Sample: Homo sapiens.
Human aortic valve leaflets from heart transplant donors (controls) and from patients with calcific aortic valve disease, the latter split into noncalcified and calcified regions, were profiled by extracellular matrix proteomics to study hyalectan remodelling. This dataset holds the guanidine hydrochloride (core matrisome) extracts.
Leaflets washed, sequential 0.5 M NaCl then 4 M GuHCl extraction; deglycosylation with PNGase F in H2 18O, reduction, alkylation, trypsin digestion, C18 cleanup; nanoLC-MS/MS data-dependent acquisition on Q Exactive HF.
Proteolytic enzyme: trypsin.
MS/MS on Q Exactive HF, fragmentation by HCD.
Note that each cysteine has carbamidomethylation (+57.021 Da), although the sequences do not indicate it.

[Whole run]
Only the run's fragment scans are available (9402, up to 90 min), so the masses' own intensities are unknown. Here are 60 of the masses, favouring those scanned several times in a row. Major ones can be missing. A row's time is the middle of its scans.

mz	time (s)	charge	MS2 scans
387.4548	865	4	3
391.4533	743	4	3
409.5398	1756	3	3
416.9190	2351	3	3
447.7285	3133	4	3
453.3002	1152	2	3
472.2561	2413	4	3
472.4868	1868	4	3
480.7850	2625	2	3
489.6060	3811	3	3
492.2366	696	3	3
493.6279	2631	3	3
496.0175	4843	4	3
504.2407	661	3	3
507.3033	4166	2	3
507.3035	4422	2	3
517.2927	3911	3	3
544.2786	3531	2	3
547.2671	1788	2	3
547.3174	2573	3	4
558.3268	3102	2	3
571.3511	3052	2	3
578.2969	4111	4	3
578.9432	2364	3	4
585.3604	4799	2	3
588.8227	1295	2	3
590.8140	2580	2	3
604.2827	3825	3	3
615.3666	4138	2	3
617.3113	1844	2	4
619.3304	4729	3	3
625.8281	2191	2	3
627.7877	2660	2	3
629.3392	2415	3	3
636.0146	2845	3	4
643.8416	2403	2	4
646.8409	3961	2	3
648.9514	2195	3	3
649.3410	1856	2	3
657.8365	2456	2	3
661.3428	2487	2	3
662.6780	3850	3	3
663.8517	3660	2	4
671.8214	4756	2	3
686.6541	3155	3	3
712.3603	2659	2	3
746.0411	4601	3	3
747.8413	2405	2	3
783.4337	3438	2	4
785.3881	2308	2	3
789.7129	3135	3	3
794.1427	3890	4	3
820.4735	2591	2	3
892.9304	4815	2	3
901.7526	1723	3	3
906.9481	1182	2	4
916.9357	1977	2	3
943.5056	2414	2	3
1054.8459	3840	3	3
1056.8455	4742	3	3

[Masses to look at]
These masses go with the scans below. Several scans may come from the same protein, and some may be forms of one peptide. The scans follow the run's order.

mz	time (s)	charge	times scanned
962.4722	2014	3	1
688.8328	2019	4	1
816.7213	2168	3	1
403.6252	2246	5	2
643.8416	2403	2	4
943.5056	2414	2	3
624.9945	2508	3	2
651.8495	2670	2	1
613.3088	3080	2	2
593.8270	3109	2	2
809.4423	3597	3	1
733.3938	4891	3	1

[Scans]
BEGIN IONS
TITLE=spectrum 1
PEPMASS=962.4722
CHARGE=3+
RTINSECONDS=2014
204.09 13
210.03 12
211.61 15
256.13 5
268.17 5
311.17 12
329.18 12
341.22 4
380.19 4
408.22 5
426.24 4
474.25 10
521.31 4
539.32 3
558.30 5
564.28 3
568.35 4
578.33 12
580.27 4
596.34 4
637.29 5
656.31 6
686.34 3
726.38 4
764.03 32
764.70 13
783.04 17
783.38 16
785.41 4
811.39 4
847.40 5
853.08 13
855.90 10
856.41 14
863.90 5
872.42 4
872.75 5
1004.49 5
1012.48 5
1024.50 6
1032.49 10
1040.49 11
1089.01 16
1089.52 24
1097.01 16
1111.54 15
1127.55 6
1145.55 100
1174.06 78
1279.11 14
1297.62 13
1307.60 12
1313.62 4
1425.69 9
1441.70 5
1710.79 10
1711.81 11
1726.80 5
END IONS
Likeliest peptide: GLTGPIGPP(ox)GPAGAP(ox)GDKGESGP(ox)SGPAGPTGAR
Certainty: 30%
Close rivals: n/a
Peak annotations:
558.30 → y6
726.38 → y8
1040.49 → y12
1127.55 → y13
564.28 → y13²⁺
1313.62 → y15
1441.70 → y16
1726.80 → y19
863.90 → y19²⁺
1097.01 → y25²⁺
1145.55 → y26²⁺
1174.06 → y27²⁺
1279.11 → y29²⁺
1307.60 → y30²⁺
329.18 → b4
426.24 → b5
539.32 → b6
596.34 → b7
311.17 → b4-H2O
408.22 → b5-H2O
521.31 → b6-H2O
578.33 → b7-H2O
568.35 → a7
256.13 → int(TGP)
268.17 → int(GPI)

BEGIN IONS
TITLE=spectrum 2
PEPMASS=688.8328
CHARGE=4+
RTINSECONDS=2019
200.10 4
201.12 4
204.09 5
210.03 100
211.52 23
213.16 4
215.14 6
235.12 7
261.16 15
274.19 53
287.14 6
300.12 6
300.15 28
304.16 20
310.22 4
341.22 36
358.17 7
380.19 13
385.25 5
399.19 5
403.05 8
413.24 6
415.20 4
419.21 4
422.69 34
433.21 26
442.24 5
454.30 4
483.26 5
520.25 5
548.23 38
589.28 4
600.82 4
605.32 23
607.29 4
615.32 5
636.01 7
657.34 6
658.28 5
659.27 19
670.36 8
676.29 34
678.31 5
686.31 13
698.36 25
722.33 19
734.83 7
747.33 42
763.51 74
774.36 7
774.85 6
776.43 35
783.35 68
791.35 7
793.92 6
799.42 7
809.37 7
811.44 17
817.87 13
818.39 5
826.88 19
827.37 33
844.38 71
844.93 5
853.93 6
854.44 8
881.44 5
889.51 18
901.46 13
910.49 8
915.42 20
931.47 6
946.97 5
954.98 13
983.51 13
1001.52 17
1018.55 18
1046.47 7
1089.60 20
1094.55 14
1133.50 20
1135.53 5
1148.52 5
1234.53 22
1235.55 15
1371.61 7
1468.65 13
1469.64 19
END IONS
Likeliest peptide: IGEIKEETTVSPPHTSMAPAQDEER
Certainty: 99%
Close rivals: n/a
Peak annotations:
304.16 → y2
433.21 → y3
548.23 → y4
676.29 → y5
747.33 → y6
844.38 → y7
422.69 → y7²⁺
915.42 → y8
1046.47 → y9
1133.50 → y10
1234.53 → y11
1371.61 → y12
686.31 → y12²⁺
1468.65 → y13
734.83 → y13²⁺
783.35 → y14²⁺
826.88 → y15²⁺
818.39 → y22³⁺
300.15 → b3
413.24 → b4
799.42 → b7
1001.52 → b9
853.93 → b16²⁺
954.98 → b18²⁺
287.14 → y2-NH3
415.20 → y3-H2O
658.28 → y5-H2O
659.27 → y5-NH3
827.37 → y7-NH3
774.36 → y14-H2O²⁺
774.85 → y14-NH3²⁺
817.87 → y15-H2O²⁺
983.51 → b9-H2O
844.93 → b16-H2O²⁺
1094.55 → b21-NH3²⁺
200.10 → int(AQ)
201.12 → int(TV)
235.12 → int(PH)
419.21 → int(SPPH)
520.25 → int(PPHTS)
854.44 → b16²⁺ isotope

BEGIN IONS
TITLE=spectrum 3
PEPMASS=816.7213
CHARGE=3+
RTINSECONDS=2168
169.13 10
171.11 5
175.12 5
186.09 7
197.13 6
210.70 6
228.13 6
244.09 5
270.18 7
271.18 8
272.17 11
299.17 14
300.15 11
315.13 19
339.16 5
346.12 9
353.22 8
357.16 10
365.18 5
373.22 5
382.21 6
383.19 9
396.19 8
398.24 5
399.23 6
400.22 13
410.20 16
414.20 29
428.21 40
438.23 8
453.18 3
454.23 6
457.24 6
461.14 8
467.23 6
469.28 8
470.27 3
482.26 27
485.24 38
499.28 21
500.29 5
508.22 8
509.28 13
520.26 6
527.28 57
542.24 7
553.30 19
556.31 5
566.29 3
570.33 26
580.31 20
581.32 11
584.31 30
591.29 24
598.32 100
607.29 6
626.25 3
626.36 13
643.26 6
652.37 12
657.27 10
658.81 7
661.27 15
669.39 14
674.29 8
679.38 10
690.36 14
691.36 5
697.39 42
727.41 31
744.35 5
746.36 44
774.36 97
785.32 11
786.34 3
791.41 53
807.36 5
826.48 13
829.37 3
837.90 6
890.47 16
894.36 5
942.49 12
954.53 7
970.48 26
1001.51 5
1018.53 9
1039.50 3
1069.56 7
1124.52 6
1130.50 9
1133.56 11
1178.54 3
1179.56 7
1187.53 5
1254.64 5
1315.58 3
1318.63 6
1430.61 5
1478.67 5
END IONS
Likeliest peptide: RQECSIPVCGQDQVTVAM(ox)TPR
Certainty: 99%
Close rivals: n/a
Peak annotations:
175.12 → y1
272.17 → y2
373.22 → y3
520.26 → y4
591.29 → y5
690.36 → y6
791.41 → y7
890.47 → y8
1018.53 → y9
1133.56 → y10
1318.63 → y12
1478.67 → y13
837.90 → y15²⁺
661.27 → b5
774.36 → b6
970.48 → b8
1130.50 → b9
1187.53 → b10
1315.58 → b11
1430.61 → b12
829.37 → b14²⁺
727.41 → y7-CH4SO
826.48 → y8-CH4SO
1001.51 → y9-NH3
1069.56 → y10-CH4SO
1254.64 → y12-CH4SO
643.26 → b5-H2O
746.36 → a6
942.49 → a8
346.12 → int(CGQ)
357.16 → int(PVC)
461.14 → int(CGQD)
542.24 → int(PVCGQ)
657.27 → int(PVCGQD)

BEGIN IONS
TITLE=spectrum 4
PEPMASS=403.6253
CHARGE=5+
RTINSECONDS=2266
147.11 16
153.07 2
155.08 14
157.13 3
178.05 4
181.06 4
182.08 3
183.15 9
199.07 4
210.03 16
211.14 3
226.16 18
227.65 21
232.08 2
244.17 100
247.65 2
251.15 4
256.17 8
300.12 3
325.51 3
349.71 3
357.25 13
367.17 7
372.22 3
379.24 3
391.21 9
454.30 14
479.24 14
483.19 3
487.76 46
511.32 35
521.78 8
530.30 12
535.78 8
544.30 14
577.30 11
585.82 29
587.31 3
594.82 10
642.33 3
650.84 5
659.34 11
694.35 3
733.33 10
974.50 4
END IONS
Likeliest peptide: KLHINHNN(deam)LTESVGPLPK as its M+2 isotope
Certainty: 40%
Close rivals: KLHINHN(deam)NLTESVGPLPK as its M+2 isotope (40%); KLHIN(deam)HNNLTESVGPLPK as its M+2 isotope (5%)
Peak annotations for the first candidate:
147.11 → y1
244.17 → y2
357.25 → y3
454.30 → y4
227.65 → y4²⁺
511.32 → y5
256.17 → y5²⁺
379.24 → b3
372.22 → b6²⁺
226.16 → y2-H2O
247.65 → y5-NH3²⁺
155.08 → int(GP)
183.15 → int(PL-CO)
211.14 → int(PL)
251.15 → int(LH)

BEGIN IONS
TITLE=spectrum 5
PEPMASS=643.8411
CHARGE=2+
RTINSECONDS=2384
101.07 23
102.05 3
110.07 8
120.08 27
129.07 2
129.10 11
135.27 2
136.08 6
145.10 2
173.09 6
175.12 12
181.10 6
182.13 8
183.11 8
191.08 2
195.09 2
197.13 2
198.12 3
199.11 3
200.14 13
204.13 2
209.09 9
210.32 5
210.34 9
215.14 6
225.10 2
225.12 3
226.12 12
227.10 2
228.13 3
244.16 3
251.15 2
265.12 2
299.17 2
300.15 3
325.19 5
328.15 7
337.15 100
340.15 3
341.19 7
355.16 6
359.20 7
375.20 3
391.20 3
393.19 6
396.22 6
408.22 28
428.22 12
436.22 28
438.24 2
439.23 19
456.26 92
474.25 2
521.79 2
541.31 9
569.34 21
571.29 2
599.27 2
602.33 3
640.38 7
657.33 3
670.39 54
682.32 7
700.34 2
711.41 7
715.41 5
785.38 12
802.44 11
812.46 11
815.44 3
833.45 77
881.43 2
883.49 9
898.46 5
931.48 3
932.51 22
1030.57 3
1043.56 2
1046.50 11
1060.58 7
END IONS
Likeliest peptide: EPQVYTLPPSR
Certainty: 99%
Close rivals: n/a
Peak annotations:
175.12 → y1
359.20 → y3
456.26 → y4
569.34 → y5
670.39 → y6
833.45 → y7
932.51 → y8
1060.58 → y9
227.10 → b2
355.16 → b3
341.19 → y3-H2O
438.24 → y4-H2O
439.23 → y4-NH3
815.44 → y7-H2O
408.22 → y7-H2O²⁺
1043.56 → y9-NH3
521.79 → y9-H2O²⁺
209.09 → b2-H2O
337.15 → b3-H2O
436.22 → b4-H2O
700.34 → b6-H2O
102.05 → a1
199.11 → a2
197.13 → int(TL-H2O)
198.12 → int(PQ-CO)
200.14 → int(QV-CO)
215.14 → int(TL)
226.12 → int(PQ)
228.13 → int(QV)
265.12 → int(YT)
325.19 → int(PQV)
391.20 → int(QVY)
101.07 → imm Q
136.08 → imm Y

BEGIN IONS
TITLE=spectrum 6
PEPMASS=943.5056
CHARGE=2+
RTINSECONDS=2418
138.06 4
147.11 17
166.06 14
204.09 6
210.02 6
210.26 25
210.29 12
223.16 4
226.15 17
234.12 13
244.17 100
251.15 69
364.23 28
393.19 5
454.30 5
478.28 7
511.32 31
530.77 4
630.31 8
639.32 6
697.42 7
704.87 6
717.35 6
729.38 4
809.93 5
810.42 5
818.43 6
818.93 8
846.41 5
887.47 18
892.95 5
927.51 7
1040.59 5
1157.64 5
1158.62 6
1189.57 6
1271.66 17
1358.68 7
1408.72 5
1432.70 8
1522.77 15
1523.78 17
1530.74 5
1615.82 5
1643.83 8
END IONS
Likeliest peptide: LHINHNN(deam)LTESVGPLPK as its M+2 isotope
Certainty: 75%
Close rivals: LHINHNNLTESVGPLPK as its M+3 isotope (10%); LHINHN(deam)NLTESVGPLPK as its M+2 isotope (5%)
Deamidation and a 13C precursor both add about 1 Da.
Peak annotations for the first candidate:
147.11 → y1
244.17 → y2
454.30 → y4
511.32 → y5
697.42 → y7
927.51 → y9
1040.59 → y10
251.15 → b2
364.23 → b3
478.28 → b4
729.38 → b6
226.15 → y2-H2O
1615.82 → y15-H2O
223.16 → a2

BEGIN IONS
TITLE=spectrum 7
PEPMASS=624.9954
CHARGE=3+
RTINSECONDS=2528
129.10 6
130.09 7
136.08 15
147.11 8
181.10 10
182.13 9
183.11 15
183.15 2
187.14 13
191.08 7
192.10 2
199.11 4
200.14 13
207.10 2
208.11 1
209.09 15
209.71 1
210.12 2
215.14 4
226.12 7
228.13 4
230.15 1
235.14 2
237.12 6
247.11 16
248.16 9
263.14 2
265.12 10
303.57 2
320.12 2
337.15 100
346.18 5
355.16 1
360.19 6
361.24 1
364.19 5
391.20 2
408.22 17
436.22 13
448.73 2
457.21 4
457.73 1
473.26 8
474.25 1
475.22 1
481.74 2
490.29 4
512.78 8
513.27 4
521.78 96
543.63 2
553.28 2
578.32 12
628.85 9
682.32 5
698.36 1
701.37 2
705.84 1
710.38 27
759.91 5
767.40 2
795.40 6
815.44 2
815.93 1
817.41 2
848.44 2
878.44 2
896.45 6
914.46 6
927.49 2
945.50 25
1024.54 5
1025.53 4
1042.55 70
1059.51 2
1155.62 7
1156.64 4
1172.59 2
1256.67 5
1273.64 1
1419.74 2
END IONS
Compared with scan 5, this peptide measures about 586.30 Da heavier. The peaks in common include scan 5's b3. Moved by the same mass: that scan's y3 to 945.50 (y8 here), y4 to 1042.55 (y9 here), y5 to 1155.62 (y10 here), y6 to 1256.67 (y11 here), y7 to 1419.74 (y12 here).
Likeliest peptide: EPQVYTLPPSRDELTK
Certainty: 99%
Close rivals: n/a
Peak annotations:
147.11 → y1
248.16 → y2
361.24 → y3
490.29 → y4
848.44 → y7
945.50 → y8
473.26 → y8²⁺
1042.55 → y9
521.78 → y9²⁺
1155.62 → y10
578.32 → y10²⁺
1256.67 → y11
628.85 → y11²⁺
1419.74 → y12
710.38 → y12²⁺
759.91 → y13²⁺
355.16 → b3
1025.53 → b9
129.10 → y1-H2O
130.09 → y1-NH3
230.15 → y2-H2O
927.49 → y8-H2O
1024.54 → y9-H2O
512.78 → y9-H2O²⁺
513.27 → y9-NH3²⁺
701.37 → y12-H2O²⁺
815.44 → y14-NH3²⁺
209.09 → b2-H2O
337.15 → b3-H2O
436.22 → b4-H2O
199.11 → a2
187.14 → int(TL-CO)
200.14 → int(QV-CO)
215.14 → int(TL)
226.12 → int(PQ)
228.13 → int(QV)
235.14 → int(VY-CO)
237.12 → int(YT-CO)
247.11 → int(YT-H2O)
263.14 → int(VY)
265.12 → int(YT)
346.18 → int(VYT-H2O)
364.19 → int(VYT)
391.20 → int(QVY)
553.28 → int(PPSRD)
682.32 → int(PPSRDE)
136.08 → imm Y

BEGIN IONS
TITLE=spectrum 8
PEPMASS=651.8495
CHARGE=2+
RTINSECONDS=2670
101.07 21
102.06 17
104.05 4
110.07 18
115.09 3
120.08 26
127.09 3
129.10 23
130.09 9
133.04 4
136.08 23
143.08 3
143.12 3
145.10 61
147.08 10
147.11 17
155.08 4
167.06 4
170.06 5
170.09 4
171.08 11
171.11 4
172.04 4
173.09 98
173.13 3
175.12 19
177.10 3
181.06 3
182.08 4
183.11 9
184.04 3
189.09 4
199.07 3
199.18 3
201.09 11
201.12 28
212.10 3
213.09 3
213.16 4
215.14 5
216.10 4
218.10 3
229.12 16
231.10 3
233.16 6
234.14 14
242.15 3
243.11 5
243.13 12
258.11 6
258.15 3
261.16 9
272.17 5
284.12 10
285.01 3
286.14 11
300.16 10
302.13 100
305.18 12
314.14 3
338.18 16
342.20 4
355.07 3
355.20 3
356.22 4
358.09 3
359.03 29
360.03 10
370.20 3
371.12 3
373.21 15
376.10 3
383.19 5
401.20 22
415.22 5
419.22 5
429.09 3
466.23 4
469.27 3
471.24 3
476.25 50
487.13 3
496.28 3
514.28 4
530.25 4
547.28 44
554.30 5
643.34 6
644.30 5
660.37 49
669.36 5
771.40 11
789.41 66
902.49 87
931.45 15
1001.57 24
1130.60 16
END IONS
Likeliest peptide: TGLELEIEDKR
Certainty: 98%
Close rivals: n/a
Peak annotations:
175.12 → y1
547.28 → y4
660.37 → y5
789.41 → y6
902.49 → y7
401.20 → b4
514.28 → b5
643.34 → b6
771.40 → y6-H2O
383.19 → b4-H2O
496.28 → b5-H2O
373.21 → a4
300.16 → int(GLE)
102.06 → imm E

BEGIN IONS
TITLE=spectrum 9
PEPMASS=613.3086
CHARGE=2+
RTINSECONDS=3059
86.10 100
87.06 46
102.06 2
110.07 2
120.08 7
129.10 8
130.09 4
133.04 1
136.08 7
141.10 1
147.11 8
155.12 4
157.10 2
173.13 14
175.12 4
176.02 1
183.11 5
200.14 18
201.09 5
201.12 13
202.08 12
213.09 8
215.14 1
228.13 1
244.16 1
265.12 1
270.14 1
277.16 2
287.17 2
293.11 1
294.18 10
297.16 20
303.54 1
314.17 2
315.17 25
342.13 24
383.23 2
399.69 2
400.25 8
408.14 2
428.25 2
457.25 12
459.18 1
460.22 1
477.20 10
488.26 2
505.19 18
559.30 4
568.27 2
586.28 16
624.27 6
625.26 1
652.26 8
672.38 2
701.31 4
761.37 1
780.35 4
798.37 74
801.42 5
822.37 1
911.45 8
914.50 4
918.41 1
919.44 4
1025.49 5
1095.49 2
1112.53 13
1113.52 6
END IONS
Likeliest peptide: ISNIPDEYFK
Certainty: 99%
Close rivals: n/a
Peak annotations:
147.11 → y1
294.18 → y2
457.25 → y3
586.28 → y4
701.31 → y5
798.37 → y6
399.69 → y6²⁺
911.45 → y7
1025.49 → y8
1112.53 → y9
201.12 → b2
315.17 → b3
428.25 → b4
129.10 → y1-H2O
130.09 → y1-NH3
277.16 → y2-NH3
568.27 → y4-H2O
780.35 → y6-H2O
1095.49 → y9-NH3
183.11 → b2-H2O
297.16 → b3-H2O
173.13 → a2
287.17 → a3
400.25 → a4
200.14 → int(NI-CO)
202.08 → int(SN)
213.09 → int(PD)
228.13 → int(NI)
342.13 → int(PDE)
408.14 → int(DEY)
505.19 → int(PDEY)
652.26 → int(PDEYF)
86.10 → imm L/I
87.06 → imm N
102.06 → imm E
120.08 → imm F
136.08 → imm Y

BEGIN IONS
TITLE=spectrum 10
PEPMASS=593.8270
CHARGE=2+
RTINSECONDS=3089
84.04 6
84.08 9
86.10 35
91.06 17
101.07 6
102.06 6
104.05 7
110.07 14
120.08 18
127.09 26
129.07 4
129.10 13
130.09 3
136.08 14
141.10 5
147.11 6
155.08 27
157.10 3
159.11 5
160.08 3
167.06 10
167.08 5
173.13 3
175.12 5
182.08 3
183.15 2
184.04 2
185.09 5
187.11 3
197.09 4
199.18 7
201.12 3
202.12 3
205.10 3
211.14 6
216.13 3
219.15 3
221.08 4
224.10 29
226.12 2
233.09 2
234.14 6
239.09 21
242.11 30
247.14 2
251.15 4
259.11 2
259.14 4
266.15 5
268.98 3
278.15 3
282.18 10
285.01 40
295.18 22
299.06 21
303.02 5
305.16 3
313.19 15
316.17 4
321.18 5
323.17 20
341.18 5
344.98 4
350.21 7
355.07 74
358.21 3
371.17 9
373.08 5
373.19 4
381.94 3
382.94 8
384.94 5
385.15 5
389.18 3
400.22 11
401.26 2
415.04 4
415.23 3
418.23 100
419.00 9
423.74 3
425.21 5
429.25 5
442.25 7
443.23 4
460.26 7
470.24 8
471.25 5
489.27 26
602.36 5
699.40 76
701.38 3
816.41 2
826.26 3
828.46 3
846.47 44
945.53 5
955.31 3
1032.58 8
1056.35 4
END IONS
Likeliest peptide: GPSVFPLAPSSK
Certainty: 99%
Close rivals: n/a
Peak annotations:
147.11 → y1
234.14 → y2
321.18 → y3
418.23 → y4
489.27 → y5
602.36 → y6
699.40 → y7
350.21 → y7²⁺
846.47 → y8
423.74 → y8²⁺
945.53 → y9
1032.58 → y10
155.08 → b2
242.11 → b3
341.18 → b4
129.10 → y1-H2O
130.09 → y1-NH3
216.13 → y2-H2O
400.22 → y4-H2O
471.25 → y5-H2O
828.46 → y8-H2O
224.10 → b3-H2O
323.17 → b4-H2O
470.24 → b5-H2O
127.09 → a2
313.19 → a4
157.10 → int(PS-CO)
159.11 → int(SV-CO)
167.08 → int(PS-H2O)
183.15 → int(PL-CO)
185.09 → int(PS)
187.11 → int(SV)
211.14 → int(PL)
219.15 → int(VF-CO)
247.14 → int(VF)
282.18 → int(PLA)
358.21 → int(FPL)
429.25 → int(FPLA)
84.08 → imm K-NH3
86.10 → imm L/I
120.08 → imm F

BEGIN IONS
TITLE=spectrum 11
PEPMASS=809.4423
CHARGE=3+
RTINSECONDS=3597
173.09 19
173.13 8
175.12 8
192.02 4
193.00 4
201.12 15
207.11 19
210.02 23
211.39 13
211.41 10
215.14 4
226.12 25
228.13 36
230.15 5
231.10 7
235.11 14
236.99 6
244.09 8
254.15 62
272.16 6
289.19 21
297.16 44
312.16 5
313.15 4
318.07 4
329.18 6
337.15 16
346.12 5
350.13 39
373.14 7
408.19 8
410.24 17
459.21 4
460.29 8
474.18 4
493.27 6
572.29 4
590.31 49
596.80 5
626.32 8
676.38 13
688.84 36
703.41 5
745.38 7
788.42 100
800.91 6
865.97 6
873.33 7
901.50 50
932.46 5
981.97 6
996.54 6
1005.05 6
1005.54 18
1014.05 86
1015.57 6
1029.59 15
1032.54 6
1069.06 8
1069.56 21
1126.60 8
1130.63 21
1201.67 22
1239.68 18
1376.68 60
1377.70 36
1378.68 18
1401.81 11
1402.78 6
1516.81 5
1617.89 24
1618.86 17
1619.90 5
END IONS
Likeliest peptide: ATVQPQAITDSLATKLPTPTGSTK
Certainty: 99%
Close rivals: n/a
Peak annotations:
493.27 → y5
590.31 → y6
788.42 → y8
901.50 → y9
1029.59 → y10
1130.63 → y11
1201.67 → y12
1401.81 → y14
1516.81 → y15
1617.89 → y16
865.97 → y17²⁺
1014.05 → y20²⁺
173.09 → b2
272.16 → b3
230.15 → y2-H2O
572.29 → y6-H2O
800.91 → y16-NH3²⁺
1005.05 → y20-H2O²⁺
1005.54 → y20-NH3²⁺
1069.06 → y21-H2O²⁺
1069.56 → y21-NH3²⁺
254.15 → b3-H2O
173.13 → int(TV-CO)
201.12 → int(TV)
215.14 → int(IT)
226.12 → int(QP)
228.13 → int(VQ)
297.16 → int(PQA)
329.18 → int(TVQ)
410.24 → int(PQAI)

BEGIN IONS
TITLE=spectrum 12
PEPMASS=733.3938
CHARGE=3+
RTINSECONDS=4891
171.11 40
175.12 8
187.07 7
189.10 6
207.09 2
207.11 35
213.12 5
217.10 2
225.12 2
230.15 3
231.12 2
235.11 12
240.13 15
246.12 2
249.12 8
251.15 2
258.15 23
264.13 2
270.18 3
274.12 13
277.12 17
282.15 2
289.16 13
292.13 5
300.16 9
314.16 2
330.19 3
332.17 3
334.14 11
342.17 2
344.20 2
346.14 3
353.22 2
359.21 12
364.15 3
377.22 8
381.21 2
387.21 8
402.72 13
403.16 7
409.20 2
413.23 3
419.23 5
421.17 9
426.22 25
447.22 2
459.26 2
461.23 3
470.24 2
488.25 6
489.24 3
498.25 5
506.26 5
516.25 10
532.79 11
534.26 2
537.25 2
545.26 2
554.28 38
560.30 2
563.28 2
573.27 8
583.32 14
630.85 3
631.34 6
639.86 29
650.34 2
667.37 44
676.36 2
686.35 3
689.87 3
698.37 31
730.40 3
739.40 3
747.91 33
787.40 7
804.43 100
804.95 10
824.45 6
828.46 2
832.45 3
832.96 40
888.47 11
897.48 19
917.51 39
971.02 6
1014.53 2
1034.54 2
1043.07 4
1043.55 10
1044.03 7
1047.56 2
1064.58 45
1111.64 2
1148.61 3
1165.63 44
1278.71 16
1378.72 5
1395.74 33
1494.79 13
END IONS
Likeliest peptide: LGSFEGLVN(deam)LTFIHLQHNR as its M+2 isotope
Certainty: 75%
Close rivals: LGSFEGLVNLTFIHLQHNR as its M+3 isotope (15%)
Deamidation and a 13C precursor both add about 1 Da.
Peak annotations for the first candidate:
175.12 → y1
289.16 → y2
426.22 → y3
554.28 → y4
667.37 → y5
804.43 → y6
402.72 → y6²⁺
917.51 → y7
459.26 → y7²⁺
1064.58 → y8
532.79 → y8²⁺
1165.63 → y9
583.32 → y9²⁺
1278.71 → y10
639.86 → y10²⁺
171.11 → b2
258.15 → b3
534.26 → b5
409.20 → y3-NH3
537.25 → y4-NH3
650.34 → y5-NH3
787.40 → y6-NH3
1047.56 → y8-NH3
1148.61 → y9-NH3
630.85 → y10-H2O²⁺
631.34 → y10-NH3²⁺
240.13 → b3-H2O
516.25 → b5-H2O
573.27 → b6-H2O
686.35 → b7-H2O
230.15 → a3
506.26 → a5
187.07 → int(EG)
207.11 → int(SF-CO)
235.11 → int(SF)
249.12 → int(TF)
251.15 → int(IH)
270.18 → int(GLV)
274.12 → int(GSF-H2O)
277.12 → int(FE)
282.15 → int(EGL-H2O)
292.13 → int(GSF)
300.16 → int(EGL)
334.14 → int(FEG)
346.14 → int(SFE-H2O)
364.15 → int(SFE)
421.17 → int(GSFE)
447.22 → int(FEGL)

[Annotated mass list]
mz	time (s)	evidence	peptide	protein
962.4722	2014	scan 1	GLTGPIGPP(ox)GPAGAP(ox)GDKGESGP(ox)SGPAGPTGAR (only a guess)	COL1A1, if the peptide is right
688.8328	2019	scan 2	IGEIKEETTVSPPHTSMAPAQDEER	KNG1
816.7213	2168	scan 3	RQECSIPVCGQDQVTVAM(ox)TPR	F2
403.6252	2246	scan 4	KLHINHNN(deam)LTESVGPLPK as its M+2 isotope (uncertain)	LUM
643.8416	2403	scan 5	EPQVYTLPPSR	Immunoglobulin gamma-1 heavy chain (P0DOX5) (or a close relative)
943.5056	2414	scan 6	LHINHNN(deam)LTESVGPLPK as its M+2 isotope (uncertain)	LUM
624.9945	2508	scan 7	EPQVYTLPPSRDELTK	Immunoglobulin gamma-1 heavy chain (P0DOX5) (or a close relative)
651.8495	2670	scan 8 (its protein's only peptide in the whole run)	TGLELEIEDKR	ANO5 (rests on one peptide)
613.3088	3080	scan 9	ISNIPDEYFK	LUM
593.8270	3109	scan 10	GPSVFPLAPSSK	Immunoglobulin gamma-1 heavy chain (P0DOX5) (or a close relative)
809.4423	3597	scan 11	ATVQPQAITDSLATKLPTPTGSTK	VCAN
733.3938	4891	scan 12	LGSFEGLVN(deam)LTFIHLQHNR as its M+2 isotope (uncertain)	LUM

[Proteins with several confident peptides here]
- Scans 4, 6, 9 and 12: 4 peptides of Lumican (LUM, P51884). These scans cover residues 120-137, 152-170 and 217-226 of its 338 residues.
- Scans 5, 7 and 10: 3 peptides of Immunoglobulin gamma-1 heavy chain (P0DOX5). These scans cover residues 124-135 and 347-362 of its 449 residues. Each could also come from a close relative.